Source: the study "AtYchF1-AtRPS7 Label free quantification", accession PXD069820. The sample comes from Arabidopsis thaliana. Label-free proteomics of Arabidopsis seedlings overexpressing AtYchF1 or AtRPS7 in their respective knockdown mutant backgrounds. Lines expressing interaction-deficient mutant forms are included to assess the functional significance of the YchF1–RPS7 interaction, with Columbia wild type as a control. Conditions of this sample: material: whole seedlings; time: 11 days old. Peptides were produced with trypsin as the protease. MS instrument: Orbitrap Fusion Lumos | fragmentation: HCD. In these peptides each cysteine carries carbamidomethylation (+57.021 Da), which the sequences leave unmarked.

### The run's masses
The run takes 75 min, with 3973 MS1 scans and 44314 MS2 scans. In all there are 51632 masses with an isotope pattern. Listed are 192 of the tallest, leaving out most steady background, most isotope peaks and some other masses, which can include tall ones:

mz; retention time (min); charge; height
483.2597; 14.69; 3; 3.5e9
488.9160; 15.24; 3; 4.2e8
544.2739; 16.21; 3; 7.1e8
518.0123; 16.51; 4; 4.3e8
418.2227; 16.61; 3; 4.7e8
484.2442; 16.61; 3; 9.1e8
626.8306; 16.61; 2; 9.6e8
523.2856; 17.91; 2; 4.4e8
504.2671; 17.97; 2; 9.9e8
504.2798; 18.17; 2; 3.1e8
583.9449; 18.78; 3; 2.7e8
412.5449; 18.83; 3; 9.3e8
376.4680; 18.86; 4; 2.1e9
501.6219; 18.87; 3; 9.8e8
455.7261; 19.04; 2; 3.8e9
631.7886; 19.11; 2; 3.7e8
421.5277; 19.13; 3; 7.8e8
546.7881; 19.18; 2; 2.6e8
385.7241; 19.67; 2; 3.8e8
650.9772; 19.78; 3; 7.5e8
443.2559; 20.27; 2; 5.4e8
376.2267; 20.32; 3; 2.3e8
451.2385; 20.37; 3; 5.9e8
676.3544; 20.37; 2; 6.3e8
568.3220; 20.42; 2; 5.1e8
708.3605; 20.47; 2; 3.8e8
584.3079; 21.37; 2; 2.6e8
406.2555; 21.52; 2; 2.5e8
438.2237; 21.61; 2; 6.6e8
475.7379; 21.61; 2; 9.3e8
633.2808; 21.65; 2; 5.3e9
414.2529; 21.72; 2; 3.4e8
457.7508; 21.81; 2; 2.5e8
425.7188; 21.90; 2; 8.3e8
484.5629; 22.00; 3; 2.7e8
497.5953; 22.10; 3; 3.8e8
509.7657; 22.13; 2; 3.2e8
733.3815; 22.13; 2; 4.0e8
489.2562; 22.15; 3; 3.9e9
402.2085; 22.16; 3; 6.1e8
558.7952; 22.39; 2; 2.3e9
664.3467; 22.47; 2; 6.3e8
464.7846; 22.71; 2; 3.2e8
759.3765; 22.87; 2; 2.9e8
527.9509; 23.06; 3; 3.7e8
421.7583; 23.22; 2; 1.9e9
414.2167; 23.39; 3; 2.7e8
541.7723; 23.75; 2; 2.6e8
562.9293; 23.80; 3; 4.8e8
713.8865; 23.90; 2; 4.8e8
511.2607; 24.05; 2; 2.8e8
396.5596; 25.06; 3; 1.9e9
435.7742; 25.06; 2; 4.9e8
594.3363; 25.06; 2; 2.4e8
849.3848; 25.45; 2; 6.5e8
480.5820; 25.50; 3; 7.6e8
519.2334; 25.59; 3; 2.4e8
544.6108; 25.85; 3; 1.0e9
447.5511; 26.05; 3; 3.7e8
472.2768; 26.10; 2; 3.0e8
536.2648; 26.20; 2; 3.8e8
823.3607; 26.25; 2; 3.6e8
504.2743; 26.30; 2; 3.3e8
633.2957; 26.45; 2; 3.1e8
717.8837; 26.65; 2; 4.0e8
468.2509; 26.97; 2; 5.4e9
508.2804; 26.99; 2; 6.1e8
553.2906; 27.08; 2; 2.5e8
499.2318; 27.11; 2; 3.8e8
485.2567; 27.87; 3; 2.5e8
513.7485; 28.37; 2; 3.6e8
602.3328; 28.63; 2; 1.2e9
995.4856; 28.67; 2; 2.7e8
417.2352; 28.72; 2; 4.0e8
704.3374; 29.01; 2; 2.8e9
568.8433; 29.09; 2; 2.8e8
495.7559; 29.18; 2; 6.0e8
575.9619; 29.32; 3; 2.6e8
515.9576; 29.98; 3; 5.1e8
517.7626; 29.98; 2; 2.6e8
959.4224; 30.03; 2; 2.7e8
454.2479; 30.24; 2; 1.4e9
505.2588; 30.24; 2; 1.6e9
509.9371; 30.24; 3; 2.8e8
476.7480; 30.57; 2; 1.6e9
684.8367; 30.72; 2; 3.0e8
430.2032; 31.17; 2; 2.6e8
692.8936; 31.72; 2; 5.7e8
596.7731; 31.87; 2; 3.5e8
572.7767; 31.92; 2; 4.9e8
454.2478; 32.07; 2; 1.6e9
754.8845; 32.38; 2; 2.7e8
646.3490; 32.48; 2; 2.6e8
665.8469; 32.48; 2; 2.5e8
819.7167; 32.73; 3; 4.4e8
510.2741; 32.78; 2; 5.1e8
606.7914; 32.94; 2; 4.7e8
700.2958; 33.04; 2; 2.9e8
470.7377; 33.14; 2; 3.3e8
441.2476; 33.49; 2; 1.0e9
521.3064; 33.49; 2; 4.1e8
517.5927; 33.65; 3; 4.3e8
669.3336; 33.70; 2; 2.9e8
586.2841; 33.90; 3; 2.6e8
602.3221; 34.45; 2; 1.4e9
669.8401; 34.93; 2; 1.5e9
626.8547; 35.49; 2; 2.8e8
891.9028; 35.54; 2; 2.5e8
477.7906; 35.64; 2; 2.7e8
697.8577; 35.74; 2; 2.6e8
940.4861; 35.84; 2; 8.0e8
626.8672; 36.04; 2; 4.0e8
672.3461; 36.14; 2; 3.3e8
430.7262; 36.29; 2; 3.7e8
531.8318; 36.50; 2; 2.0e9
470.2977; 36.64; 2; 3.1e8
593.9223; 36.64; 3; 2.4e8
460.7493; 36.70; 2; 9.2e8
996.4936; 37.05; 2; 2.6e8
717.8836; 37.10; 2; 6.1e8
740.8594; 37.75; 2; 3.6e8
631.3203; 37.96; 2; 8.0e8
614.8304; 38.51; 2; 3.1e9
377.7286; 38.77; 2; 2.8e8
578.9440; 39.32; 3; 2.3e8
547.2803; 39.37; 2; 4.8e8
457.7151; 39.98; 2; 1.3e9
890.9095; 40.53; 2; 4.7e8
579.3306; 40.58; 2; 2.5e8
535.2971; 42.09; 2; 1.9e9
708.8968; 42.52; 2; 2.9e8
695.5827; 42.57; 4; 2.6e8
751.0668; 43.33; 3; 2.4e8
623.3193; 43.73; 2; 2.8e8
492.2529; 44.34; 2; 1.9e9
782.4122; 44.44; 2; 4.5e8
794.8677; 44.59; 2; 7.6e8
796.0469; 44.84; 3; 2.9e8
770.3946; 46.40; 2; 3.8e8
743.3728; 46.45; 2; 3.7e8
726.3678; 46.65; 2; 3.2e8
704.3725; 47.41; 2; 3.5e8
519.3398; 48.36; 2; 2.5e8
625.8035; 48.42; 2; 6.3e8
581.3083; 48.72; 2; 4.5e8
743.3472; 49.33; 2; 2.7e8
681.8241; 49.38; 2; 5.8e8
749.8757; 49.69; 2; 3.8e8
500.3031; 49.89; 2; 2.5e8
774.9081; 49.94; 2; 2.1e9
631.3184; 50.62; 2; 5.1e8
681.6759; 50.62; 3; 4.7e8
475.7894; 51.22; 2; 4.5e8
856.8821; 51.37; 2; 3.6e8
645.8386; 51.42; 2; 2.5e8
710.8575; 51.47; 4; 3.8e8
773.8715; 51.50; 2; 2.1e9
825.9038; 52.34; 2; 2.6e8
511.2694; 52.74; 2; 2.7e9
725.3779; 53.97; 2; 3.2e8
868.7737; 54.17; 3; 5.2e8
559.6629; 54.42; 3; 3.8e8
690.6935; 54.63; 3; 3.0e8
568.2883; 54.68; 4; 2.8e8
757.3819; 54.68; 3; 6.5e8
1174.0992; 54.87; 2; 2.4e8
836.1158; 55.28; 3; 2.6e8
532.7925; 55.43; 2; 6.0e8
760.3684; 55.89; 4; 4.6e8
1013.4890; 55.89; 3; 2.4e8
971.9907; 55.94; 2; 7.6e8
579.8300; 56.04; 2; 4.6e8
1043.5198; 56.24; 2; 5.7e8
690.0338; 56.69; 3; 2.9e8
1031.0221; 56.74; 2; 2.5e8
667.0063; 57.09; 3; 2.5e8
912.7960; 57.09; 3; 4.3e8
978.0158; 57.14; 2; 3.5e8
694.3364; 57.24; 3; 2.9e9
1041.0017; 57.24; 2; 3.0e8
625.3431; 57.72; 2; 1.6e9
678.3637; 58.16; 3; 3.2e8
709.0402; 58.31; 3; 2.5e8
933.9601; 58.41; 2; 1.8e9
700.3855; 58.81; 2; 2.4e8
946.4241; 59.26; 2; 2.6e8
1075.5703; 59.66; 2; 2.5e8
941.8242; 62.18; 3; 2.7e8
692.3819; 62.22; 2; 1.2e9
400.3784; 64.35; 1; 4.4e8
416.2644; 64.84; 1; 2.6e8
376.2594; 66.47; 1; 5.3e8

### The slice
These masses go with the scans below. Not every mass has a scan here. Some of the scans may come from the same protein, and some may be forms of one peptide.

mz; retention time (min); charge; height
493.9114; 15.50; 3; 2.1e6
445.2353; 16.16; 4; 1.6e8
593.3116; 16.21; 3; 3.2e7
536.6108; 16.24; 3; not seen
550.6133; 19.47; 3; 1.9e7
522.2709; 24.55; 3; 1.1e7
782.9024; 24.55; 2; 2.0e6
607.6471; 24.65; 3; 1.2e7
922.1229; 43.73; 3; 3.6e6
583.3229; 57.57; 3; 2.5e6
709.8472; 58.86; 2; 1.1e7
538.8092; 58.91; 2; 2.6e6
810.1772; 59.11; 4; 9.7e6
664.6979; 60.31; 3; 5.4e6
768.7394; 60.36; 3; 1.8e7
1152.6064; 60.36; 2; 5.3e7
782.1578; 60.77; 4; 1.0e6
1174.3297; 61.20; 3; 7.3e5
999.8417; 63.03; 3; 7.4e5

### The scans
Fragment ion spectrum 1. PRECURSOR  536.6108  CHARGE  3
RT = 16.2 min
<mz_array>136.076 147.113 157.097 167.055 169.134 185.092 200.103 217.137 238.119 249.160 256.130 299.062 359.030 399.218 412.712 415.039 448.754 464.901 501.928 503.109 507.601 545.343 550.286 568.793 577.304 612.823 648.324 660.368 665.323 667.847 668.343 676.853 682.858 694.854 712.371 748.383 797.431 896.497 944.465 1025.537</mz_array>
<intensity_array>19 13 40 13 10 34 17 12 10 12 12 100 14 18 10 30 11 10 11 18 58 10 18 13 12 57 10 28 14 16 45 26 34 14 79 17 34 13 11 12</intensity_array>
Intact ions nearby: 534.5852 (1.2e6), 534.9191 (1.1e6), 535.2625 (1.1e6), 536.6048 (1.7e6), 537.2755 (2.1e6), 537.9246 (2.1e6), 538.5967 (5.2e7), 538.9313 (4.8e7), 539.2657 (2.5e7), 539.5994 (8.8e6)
Explained peaks: 147.113 (y1), 545.343 (y4), 660.368 (y5), 797.431 (y6), 399.218 (y6++), 896.497 (y7), 448.754 (y7++), 1025.537 (y8), 577.304 (y9++), 612.823 (y10++), 676.853 (y11++), 712.371 (y12++), 507.601 (y13+++), 185.092 (b2), 256.130 (b3), 568.793 (y9-NH3++), 667.847 (y11-H2O++), 668.343 (y11-NH3++), 238.119 (b3-H2O), 157.097 (a2), 200.103 (int AQ)
Proposed peptide: SPAQAQEVHDELRK - secure
From: Triosephosphate isomerase, cytosolic (CTIMC, P48491)

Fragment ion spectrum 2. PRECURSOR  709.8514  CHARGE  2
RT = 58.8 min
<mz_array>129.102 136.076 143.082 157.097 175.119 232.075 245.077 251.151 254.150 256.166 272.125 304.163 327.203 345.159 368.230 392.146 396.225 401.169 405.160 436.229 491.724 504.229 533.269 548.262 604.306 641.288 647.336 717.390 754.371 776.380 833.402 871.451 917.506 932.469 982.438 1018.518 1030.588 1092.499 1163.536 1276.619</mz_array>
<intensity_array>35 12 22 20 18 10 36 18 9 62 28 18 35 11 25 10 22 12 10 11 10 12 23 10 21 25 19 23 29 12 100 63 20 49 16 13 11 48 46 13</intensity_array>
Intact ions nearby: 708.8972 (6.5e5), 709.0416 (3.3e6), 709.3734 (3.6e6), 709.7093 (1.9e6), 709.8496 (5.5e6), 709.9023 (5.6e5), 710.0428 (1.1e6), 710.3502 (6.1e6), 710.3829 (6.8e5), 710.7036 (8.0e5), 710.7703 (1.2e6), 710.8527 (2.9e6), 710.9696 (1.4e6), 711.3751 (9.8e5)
Explained peaks: 175.119 (y1), 304.163 (y2), 647.336 (y5), 776.380 (y6), 833.402 (y7), 932.469 (y8), 1092.499 (y9), 1163.536 (y10), 1276.619 (y11), 143.082 (b1), 256.166 (b2), 327.203 (b3), 129.102 (int VG-CO), 157.097 (int VG), 232.075 (int AC), 345.159 (int IAC)
Proposed peptide: [Carbamyl]-VIACVGETLEER - probable
From: Triosephosphate isomerase, cytosolic (CTIMC, P48491)

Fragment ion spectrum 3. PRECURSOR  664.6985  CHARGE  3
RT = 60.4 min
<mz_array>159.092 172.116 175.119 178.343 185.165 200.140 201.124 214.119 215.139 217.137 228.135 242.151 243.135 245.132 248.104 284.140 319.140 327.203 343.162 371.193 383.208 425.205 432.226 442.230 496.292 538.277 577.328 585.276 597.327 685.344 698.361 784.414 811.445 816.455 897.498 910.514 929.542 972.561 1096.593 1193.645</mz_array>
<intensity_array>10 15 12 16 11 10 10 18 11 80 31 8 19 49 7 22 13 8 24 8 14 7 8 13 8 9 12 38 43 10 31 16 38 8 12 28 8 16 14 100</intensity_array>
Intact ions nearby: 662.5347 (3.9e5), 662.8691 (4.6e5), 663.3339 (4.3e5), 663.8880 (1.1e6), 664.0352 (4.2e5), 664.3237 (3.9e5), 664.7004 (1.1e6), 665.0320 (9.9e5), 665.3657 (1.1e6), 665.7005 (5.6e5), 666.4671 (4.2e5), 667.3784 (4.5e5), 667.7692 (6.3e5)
Explained peaks: 175.119 (y1), 585.276 (y5), 698.361 (y6), 811.445 (y7), 910.514 (y8), 1096.593 (y9), 1193.645 (y10), 597.327 (y10++), 245.132 (b2), 284.140 (y5-H2O++), 217.137 (a2), 200.140 (int NL-CO), 214.119 (int VN), 228.135 (int NL), 327.203 (int LVN), 343.162 (int NLD), 383.208 (int PWV), 442.230 (int VNLD), 496.292 (int IPWV), 159.092 (immonium W)
Proposed peptide: MLVNLDIPWVILGHSER - secure
From: Triosephosphate isomerase, cytosolic (CTIMC, P48491)

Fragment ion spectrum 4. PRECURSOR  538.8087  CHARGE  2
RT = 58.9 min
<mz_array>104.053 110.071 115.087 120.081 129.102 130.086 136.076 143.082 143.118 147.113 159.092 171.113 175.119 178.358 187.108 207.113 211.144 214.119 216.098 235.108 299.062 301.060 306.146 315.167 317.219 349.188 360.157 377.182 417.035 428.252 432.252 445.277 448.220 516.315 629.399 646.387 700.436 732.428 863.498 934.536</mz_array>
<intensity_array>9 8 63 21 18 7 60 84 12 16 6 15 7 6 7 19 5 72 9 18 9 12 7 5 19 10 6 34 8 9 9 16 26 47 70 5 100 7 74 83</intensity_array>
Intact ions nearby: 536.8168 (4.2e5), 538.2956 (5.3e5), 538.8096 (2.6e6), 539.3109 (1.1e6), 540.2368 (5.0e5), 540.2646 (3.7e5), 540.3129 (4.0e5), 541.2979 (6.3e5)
Explained peaks: 147.113 (y1), 317.219 (y3), 445.277 (y4), 516.315 (y5), 629.399 (y6), 700.436 (y7), 863.498 (y8), 432.252 (y8++), 934.536 (y9), 143.082 (b1), 214.119 (b2), 377.182 (b3), 448.220 (b4), 129.102 (y1-H2O), 130.086 (y1-NH3), 428.252 (y4-NH3), 115.087 (a1), 349.188 (a3), 143.118 (int GL-CO), 171.113 (int GL), 207.113 (int AY-CO), 235.108 (int AY), 306.146 (int AYA), 136.076 (immonium Y)
Proposed peptide: [Carbamyl]-VAYALAQGLK - probable
From: Triosephosphate isomerase, cytosolic (CTIMC, P48491)

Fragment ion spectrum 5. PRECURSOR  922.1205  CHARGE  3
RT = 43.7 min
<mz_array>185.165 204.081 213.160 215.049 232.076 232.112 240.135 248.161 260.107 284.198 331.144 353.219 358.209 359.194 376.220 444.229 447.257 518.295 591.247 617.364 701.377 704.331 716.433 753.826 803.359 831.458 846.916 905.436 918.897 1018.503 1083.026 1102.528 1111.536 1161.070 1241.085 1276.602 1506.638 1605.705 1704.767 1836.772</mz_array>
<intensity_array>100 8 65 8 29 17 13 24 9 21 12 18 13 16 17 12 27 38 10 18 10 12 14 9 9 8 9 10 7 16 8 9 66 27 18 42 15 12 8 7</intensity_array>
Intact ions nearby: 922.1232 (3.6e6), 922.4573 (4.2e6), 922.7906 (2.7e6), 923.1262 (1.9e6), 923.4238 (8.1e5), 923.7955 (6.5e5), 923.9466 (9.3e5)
Explained peaks: 248.161 (y2), 376.220 (y3), 447.257 (y4), 518.295 (y5), 617.364 (y6), 716.433 (y7), 831.458 (y8), 846.916 (y16++), 1018.503 (y19++), 1083.026 (y20++), 1111.536 (y21++), 1161.070 (y22++), 1241.085 (y23++), 1276.602 (y24++), 213.160 (b2), 284.198 (b3), 444.229 (b4), 358.209 (y3-H2O), 359.194 (y3-NH3), 1102.528 (y21-H2O++), 185.165 (a2), 204.081 (int AC-CO), 232.076 (int AC), 232.112 (int CV-CO), 260.107 (int CV), 331.144 (int ACV)
Proposed peptide: VIACVGETLEEREAGSTMDVVAAQTK - secure
From: Triosephosphate isomerase, cytosolic (CTIMC, P48491)

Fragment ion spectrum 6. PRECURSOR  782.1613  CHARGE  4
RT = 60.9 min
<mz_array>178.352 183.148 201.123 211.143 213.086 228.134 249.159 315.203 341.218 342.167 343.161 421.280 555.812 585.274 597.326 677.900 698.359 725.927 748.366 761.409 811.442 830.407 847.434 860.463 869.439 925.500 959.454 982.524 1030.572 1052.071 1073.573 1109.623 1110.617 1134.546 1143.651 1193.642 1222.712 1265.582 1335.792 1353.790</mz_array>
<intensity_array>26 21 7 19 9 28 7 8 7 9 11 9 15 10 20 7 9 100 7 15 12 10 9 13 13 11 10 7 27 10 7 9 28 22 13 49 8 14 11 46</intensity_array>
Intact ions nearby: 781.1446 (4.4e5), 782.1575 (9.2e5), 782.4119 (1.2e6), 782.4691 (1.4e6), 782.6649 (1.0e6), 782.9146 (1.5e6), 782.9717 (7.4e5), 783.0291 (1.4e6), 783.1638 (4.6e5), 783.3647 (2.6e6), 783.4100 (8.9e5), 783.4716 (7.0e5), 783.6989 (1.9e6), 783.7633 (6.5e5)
Relative to scan 3, the neutral mass is about 1133.54 Da heavier. The peaks in common include scan 3's y5, y6, y7, y10 and y10++.
Explained peaks: 585.274 (y5), 698.359 (y6), 811.442 (y7), 1193.642 (y10), 597.326 (y10++), 748.366 (b8), 847.434 (b9), 1134.546 (b12), 1265.582 (b13), 830.407 (b9-NH3), 343.161 (int NLD)
Proposed peptide: KGGAFTGEVSAEMLVNLDIPWVILGHSER - probable
From: Triosephosphate isomerase, cytosolic (CTIMC, P48491)
Probably mixed in: IPPIIGIVGEGLMVR (2+), giving 211.143 (b2), 421.280 (b4), 860.463 (y8), 1030.572 (y10), 1143.651 (y11), 1353.790 (y13)

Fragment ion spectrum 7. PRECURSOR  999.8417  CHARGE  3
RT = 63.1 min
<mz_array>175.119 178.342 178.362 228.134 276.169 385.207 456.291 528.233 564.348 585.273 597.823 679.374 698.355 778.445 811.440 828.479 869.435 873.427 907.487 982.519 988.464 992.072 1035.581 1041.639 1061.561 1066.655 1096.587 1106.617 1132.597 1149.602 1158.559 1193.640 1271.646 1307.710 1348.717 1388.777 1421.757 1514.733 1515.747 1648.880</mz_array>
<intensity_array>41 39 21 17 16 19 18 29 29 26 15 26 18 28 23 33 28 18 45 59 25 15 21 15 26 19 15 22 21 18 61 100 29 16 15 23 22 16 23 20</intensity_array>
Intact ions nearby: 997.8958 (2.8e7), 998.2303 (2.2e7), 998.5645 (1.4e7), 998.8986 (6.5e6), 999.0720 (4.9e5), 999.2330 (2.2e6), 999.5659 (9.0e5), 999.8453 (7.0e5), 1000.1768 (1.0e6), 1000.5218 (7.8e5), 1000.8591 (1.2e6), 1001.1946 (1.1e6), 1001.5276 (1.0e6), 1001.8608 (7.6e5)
Relative to scan 6, this peptide measures about 128.11 Da lighter. The peaks in common include scan 6's y5, y6, y7 and y10.
Explained peaks: 175.119 (y1), 585.273 (y5), 698.355 (y6), 811.440 (y7), 1096.587 (y9), 1193.640 (y10), 1421.757 (y12), 1648.880 (y14)
Proposed peptide: GGAFTGEVSAEMLVNLDIPWVILGHSER - probable
From: Triosephosphate isomerase, cytosolic (CTIMC, P48491)

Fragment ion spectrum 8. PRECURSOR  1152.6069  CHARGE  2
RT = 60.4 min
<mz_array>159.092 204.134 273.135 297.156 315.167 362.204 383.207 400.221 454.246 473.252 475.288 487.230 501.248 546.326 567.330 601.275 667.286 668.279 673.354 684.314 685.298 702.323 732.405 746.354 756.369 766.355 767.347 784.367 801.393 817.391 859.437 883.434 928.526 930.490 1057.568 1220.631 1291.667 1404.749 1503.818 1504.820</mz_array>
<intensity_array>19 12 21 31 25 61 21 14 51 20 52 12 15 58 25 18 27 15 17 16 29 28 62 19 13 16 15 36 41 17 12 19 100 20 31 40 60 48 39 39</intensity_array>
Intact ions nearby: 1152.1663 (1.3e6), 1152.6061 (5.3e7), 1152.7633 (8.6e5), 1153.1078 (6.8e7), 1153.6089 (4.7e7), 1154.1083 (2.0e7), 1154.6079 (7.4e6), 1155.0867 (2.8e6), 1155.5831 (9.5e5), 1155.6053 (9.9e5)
Explained peaks: 204.134 (y2), 362.204 (y4), 475.288 (y5), 546.326 (y6), 732.405 (y7), 928.526 (y9), 1057.568 (y10), 1220.631 (y11), 1291.667 (y12), 1404.749 (y13), 1503.818 (y14), 315.167 (b3), 501.248 (b4), 702.323 (b6), 801.393 (b7), 297.156 (b3-H2O), 684.314 (b6-H2O), 685.298 (b6-NH3), 784.367 (b7-NH3), 883.434 (b8-NH3), 473.252 (a4), 383.207 (int PVW), 400.221 (int SNVV), 454.246 (int PVWA), 487.230 (int WSNV), 567.330 (int PVWAI), 159.092 (immonium W), 1504.820 (y14 isotope)
Proposed peptide: VTNWSNVVIAYEPVWAIGTGK - secure
From: Triosephosphate isomerase, cytosolic (CTIMC, P48491)

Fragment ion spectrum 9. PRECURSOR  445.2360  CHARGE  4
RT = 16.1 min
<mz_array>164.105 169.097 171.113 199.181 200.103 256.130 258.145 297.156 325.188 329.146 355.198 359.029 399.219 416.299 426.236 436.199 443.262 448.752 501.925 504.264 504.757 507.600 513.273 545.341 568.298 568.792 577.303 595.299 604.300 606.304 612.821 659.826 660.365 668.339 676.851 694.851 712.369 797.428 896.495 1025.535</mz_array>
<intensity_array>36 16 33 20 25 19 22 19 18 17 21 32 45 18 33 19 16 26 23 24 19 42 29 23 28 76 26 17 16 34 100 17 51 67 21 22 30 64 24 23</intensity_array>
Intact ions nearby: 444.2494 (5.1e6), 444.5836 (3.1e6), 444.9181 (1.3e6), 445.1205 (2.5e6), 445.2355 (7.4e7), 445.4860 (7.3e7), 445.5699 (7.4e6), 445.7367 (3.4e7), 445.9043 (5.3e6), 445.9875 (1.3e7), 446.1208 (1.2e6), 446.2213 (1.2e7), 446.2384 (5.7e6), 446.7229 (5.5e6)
Compared with scan 1, the neutral mass is about 170.10 Da heavier. Recurring here: scan 1's y7, y7++, y8, y9++, y10++, y11++, y12++ and y13+++. Moved by the same mass: scan 1's b2 to 355.198 (b4 here), b3 to 426.236 (b5 here).
Explained peaks: 416.299 (y3), 545.341 (y4), 660.365 (y5), 797.428 (y6), 399.219 (y6++), 896.495 (y7), 448.752 (y7++), 1025.535 (y8), 513.273 (y8++), 577.303 (y9++), 612.821 (y10++), 676.851 (y11++), 712.369 (y12++), 507.600 (y13+++), 171.113 (b2), 258.145 (b3), 355.198 (b4), 426.236 (b5), 504.264 (y8-H2O++), 504.757 (y8-NH3++), 568.298 (y9-H2O++), 568.792 (y9-NH3++), 668.339 (y11-NH3++), 169.097 (int PA), 200.103 (int AQ), 256.130 (int ASP), 297.156 (int PAQ), 329.146 (int AQE)
Proposed peptide: VASPAQAQEVHDELRK - secure
From: Triosephosphate isomerase, cytosolic (CTIMC, P48491)

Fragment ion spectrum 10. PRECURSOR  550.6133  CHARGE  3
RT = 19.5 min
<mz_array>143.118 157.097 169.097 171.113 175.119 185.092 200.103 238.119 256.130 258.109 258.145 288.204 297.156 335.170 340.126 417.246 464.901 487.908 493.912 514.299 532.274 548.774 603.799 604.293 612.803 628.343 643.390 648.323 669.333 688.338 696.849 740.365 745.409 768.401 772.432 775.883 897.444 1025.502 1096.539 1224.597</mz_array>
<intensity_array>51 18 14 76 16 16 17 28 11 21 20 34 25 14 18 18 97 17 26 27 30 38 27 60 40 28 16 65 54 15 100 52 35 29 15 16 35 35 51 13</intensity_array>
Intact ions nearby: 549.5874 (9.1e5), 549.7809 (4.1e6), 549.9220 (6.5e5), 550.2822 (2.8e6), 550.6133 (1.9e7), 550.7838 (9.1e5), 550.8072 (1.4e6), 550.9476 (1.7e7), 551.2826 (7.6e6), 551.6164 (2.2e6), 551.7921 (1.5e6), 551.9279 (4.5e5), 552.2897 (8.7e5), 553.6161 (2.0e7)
Against scan 9, the neutral mass is about 128.10 Da lighter. Recurring here: scan 9's b2 and b3. Moved by the same mass, divided by the ion's charge: scan 9's y3 to 288.204 (y2 here), y4 to 417.246 (y3 here), y5 to 532.274 (y4 here), y6 to 669.333 (y5 here), y6++ to 335.170 (y5++ here).
Explained peaks: 175.119 (y1), 288.204 (y2), 417.246 (y3), 532.274 (y4), 669.333 (y5), 335.170 (y5++), 768.401 (y6), 897.444 (y7), 1025.502 (y8), 1096.539 (y9), 548.774 (y9++), 1224.597 (y10), 612.803 (y10++), 648.323 (y11++), 696.849 (y12++), 464.901 (y12+++), 740.365 (y13++), 493.912 (y13+++), 775.883 (y14++), 171.113 (b2), 258.145 (b3), 603.799 (y10-H2O++), 604.293 (y10-NH3++), 688.338 (y12-NH3++), 143.118 (a2), 157.097 (int SP-CO), 169.097 (int PA), 185.092 (int SP), 200.103 (int AQ), 238.119 (int ASP-H2O), 256.130 (int ASP), 258.109 (int QE), 297.156 (int PAQ)
Proposed peptide: VASPAQAQEVHDELR - secure
From: Triosephosphate isomerase, cytosolic (CTIMC, P48491)

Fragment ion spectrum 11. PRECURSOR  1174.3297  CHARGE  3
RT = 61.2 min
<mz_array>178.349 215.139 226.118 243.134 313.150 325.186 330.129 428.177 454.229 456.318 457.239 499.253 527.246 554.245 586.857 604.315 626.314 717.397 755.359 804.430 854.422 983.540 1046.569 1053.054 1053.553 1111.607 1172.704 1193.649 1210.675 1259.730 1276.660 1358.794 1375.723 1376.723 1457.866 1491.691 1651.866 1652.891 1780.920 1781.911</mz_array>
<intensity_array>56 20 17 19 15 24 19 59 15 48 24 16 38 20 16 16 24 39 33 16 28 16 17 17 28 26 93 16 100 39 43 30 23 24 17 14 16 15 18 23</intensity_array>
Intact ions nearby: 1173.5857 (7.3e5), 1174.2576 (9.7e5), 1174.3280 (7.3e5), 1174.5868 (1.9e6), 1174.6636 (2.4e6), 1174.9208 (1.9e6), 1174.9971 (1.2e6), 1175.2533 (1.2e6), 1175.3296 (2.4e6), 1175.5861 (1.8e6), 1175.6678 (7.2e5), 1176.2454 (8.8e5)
Explained peaks: 456.318 (y4), 1172.704 (y10), 586.857 (y10++), 1259.730 (y11), 1358.794 (y12), 1457.866 (y13), 983.540 (b9), 1111.607 (b10), 1210.675 (b11), 1193.649 (b11-NH3), 313.150 (int PSQ), 325.186 (int QVP), 428.177 (int PSQD), 527.246 (int PSQDV), 604.315 (int PPYVF), 626.314 (int PSQDVV), 717.397 (int PPYVFL)
Proposed peptide: KIVNTLNEAQVPSQDVVEVVVSPPYVFLPLVK - probable
From: Triosephosphate isomerase, cytosolic (CTIMC, P48491)
Probably mixed in: ELVDDLAMQVAACPQVEYLVTEDVSEEIVKK (3+), giving 243.134 (b2), 1046.569 (y9), 1276.660 (y11), 1375.723 (y12), 1651.866 (y14), 1780.920 (y15)

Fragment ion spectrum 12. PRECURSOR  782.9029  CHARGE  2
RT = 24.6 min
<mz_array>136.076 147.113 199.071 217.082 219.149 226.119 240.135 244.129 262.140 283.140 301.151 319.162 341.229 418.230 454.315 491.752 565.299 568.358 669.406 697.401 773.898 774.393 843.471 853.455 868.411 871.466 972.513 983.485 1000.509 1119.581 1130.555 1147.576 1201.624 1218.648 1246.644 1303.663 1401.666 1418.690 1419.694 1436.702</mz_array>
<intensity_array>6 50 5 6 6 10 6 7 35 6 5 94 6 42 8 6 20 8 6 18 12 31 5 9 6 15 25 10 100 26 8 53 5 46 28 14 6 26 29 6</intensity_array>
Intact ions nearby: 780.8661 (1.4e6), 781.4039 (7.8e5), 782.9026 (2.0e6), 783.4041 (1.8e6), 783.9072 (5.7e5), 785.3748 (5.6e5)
Explained peaks: 147.113 (y1), 262.140 (y2), 319.162 (y3), 418.230 (y4), 565.299 (y5), 868.411 (y8), 341.229 (b3), 454.315 (b4), 568.358 (b5), 697.401 (b6), 871.466 (b8), 1000.509 (b9), 1147.576 (b10), 1246.644 (b11), 1303.663 (b12), 1418.690 (b13), 244.129 (y2-H2O), 301.151 (y3-H2O), 853.455 (b8-H2O), 983.485 (b9-NH3), 491.752 (b9-H2O++), 1130.555 (b10-NH3), 1401.666 (b13-NH3), 669.406 (a6), 843.471 (a8), 972.513 (a9), 1119.581 (a10), 1218.648 (a11), 773.898 (p-H2O++), 774.393 (p-NH3++), 199.071 (int ES-H2O), 217.082 (int ES), 1419.694 (b13 isotope)
Proposed peptide: RAILNESSEFVGDK - secure
From: Triosephosphate isomerase, cytosolic (CTIMC, P48491)

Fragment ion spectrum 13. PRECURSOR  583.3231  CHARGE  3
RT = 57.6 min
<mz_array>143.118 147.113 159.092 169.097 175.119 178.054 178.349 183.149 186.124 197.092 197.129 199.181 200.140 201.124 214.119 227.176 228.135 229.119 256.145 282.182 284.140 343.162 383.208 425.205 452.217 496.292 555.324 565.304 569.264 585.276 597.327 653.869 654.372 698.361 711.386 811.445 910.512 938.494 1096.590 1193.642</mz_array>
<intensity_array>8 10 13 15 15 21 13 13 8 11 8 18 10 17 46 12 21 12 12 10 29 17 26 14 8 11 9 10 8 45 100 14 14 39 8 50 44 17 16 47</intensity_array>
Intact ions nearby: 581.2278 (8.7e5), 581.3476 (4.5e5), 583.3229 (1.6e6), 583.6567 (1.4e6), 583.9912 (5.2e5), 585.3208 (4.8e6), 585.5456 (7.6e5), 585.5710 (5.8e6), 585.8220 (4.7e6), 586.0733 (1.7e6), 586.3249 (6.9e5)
Compared with scan 3, this peptide measures about 244.13 Da lighter. The peaks in common include scan 3's y1, y5, y6, y7, y8, y9, y10 and y10++.
Explained peaks: 175.119 (y1), 585.276 (y5), 698.361 (y6), 811.445 (y7), 910.512 (y8), 1096.590 (y9), 1193.642 (y10), 597.327 (y10++), 653.869 (y11++), 711.386 (y12++), 214.119 (b2), 284.140 (y5-H2O++), 197.092 (b2-NH3), 425.205 (b4-NH3), 186.124 (a2), 199.181 (int IL-CO), 200.140 (int NL-CO), 201.124 (int LD-CO), 227.176 (int IL), 228.135 (int NL), 229.119 (int LD), 343.162 (int NLD), 383.208 (int PWV), 496.292 (int IPWV), 159.092 (immonium W), 654.372 (y11++ isotope)
Proposed peptide: VNLDIPWVILGHSER - secure
From: Triosephosphate isomerase, cytosolic (CTIMC, P48491)

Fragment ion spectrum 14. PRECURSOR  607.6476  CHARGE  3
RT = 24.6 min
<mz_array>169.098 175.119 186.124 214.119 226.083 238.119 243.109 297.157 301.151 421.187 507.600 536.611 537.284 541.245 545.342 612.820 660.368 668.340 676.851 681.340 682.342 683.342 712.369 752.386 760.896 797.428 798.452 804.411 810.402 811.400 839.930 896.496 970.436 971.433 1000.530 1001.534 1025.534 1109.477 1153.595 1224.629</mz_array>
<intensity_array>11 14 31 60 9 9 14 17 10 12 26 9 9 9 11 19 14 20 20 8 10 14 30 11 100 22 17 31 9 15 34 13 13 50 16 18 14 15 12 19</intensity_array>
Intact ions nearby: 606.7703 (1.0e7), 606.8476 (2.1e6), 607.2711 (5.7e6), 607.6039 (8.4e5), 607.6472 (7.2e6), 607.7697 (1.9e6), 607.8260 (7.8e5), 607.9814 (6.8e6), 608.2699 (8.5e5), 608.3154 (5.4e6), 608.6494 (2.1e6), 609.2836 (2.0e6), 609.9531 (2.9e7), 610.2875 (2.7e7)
Relative to scan 9, the neutral mass is about 43.01 Da heavier. Recurring here: scan 9's y5, y6, y7, y8, y10++, y11++, y12++ and y13+++. Moved by the same mass: scan 9's b2 to 214.119, b3 to 301.151.
Explained peaks: 545.342 (y4), 660.368 (y5), 797.428 (y6), 896.496 (y7), 1025.534 (y8), 1153.595 (y9), 1224.629 (y10), 612.820 (y10++), 676.851 (y11++), 712.369 (y12++), 760.896 (y13++), 507.600 (y13+++), 804.411 (y14++), 536.611 (y14+++), 839.930 (y15++), 214.119 (b2), 301.151 (b3), 668.340 (b7), 752.386 (y13-NH3++), 186.124 (a2), 169.098 (int PA), 297.157 (int PAQ)
Proposed peptide: [Carbamyl]-VASPAQAQEVHDELRK - probable
From: Triosephosphate isomerase, cytosolic (CTIMC, P48491)

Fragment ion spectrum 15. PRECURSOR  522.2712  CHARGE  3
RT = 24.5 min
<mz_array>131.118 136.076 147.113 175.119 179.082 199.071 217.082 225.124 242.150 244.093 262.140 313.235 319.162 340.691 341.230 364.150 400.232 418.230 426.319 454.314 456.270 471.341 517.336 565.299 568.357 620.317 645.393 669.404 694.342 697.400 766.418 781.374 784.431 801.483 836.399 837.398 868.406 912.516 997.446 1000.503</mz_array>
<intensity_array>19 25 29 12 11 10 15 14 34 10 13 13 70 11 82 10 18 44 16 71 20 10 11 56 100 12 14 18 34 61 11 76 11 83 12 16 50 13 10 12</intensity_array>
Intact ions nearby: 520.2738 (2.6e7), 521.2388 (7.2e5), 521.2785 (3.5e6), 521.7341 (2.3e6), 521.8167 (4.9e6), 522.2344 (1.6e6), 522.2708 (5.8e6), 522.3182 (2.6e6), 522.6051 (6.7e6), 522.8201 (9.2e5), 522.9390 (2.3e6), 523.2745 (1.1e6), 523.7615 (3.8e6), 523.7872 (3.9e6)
Same neutral mass as scan 12, in a different charge state and at about the same time. Shared peaks include scan 12's b6, b9, y1, y2, y3, y4, y5 and y8.
Explained peaks: 147.113 (y1), 262.140 (y2), 319.162 (y3), 418.230 (y4), 565.299 (y5), 694.342 (y6), 781.374 (y7), 868.406 (y8), 997.446 (y9), 341.230 (b3), 454.314 (b4), 568.357 (b5), 697.400 (b6), 784.431 (b7), 1000.503 (b9), 340.691 (b6-NH3++), 766.418 (b7-H2O), 313.235 (a3), 426.319 (a4), 669.404 (a6), 199.071 (int ES-H2O), 217.082 (int ES), 244.093 (int NE), 364.150 (int SEF)
Proposed peptide: RAILNESSEFVGDK - secure
From: Triosephosphate isomerase, cytosolic (CTIMC, P48491)

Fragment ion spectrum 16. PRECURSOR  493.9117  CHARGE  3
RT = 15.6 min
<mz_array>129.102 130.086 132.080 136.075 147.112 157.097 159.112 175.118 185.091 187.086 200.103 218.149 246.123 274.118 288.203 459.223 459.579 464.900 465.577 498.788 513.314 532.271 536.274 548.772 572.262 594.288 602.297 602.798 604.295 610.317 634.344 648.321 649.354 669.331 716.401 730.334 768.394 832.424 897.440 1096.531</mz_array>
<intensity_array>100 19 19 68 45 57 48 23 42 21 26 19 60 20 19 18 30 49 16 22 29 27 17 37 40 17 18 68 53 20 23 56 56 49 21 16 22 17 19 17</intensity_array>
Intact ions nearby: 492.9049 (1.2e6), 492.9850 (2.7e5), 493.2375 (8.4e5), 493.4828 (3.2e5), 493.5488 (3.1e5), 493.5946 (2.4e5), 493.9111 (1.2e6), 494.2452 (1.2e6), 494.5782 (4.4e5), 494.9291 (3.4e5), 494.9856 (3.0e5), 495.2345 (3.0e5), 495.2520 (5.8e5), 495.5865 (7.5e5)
Compared with scan 1, this peptide measures about 128.10 Da lighter. The peaks in common include scan 1's b2. Shifted by that mass, divided by the ion's charge: scan 1's y5 to 532.271 (y4 here), y6 to 669.331 (y5 here), y7 to 768.394 (y6 here), y8 to 897.440 (y7 here), y10++ to 548.772 (y9++ here).
Explained peaks: 175.118 (y1), 288.203 (y2), 532.271 (y4), 669.331 (y5), 768.394 (y6), 897.440 (y7), 1096.531 (y9), 548.772 (y9++), 648.321 (y11++), 464.900 (y12+++), 185.091 (b2), 157.097 (a2)
Proposed peptide: SPAQAQEVHDELR - secure
From: Triosephosphate isomerase, cytosolic (CTIMC, P48491)

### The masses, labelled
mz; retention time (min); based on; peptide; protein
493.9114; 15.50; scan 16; SPAQAQEVHDELR; CTIMC
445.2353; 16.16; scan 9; VASPAQAQEVHDELRK; CTIMC
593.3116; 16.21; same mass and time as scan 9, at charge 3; VASPAQAQEVHDELRK; CTIMC
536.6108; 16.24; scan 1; SPAQAQEVHDELRK; CTIMC
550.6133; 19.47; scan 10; VASPAQAQEVHDELR; CTIMC
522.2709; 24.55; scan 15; RAILNESSEFVGDK; CTIMC
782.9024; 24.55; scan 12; RAILNESSEFVGDK; CTIMC
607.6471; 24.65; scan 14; [Carbamyl]-VASPAQAQEVHDELRK; CTIMC
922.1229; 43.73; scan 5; VIACVGETLEEREAGSTMDVVAAQTK; CTIMC
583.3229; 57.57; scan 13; VNLDIPWVILGHSER; CTIMC
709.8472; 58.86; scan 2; [Carbamyl]-VIACVGETLEER; CTIMC
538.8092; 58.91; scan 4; [Carbamyl]-VAYALAQGLK; CTIMC
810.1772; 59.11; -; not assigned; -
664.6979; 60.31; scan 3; MLVNLDIPWVILGHSER; CTIMC
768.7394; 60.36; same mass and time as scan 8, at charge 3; VTNWSNVVIAYEPVWAIGTGK; CTIMC
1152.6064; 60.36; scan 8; VTNWSNVVIAYEPVWAIGTGK; CTIMC
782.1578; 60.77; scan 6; KGGAFTGEVSAEMLVNLDIPWVILGHSER; CTIMC
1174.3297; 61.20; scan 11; KIVNTLNEAQVPSQDVVEVVVSPPYVFLPLVK; CTIMC
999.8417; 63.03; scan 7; GGAFTGEVSAEMLVNLDIPWVILGHSER; CTIMC

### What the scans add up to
- Scans 1, 2, 3, 4, 5, 6, 7, 8, 9, 10, 11, 12, 13, 14, 15 and 16: 14 peptides of Triosephosphate isomerase, cytosolic (CTIMC, P48491). These scans cover residues 22-53, 71-149 and 155-191 of its 254 residues.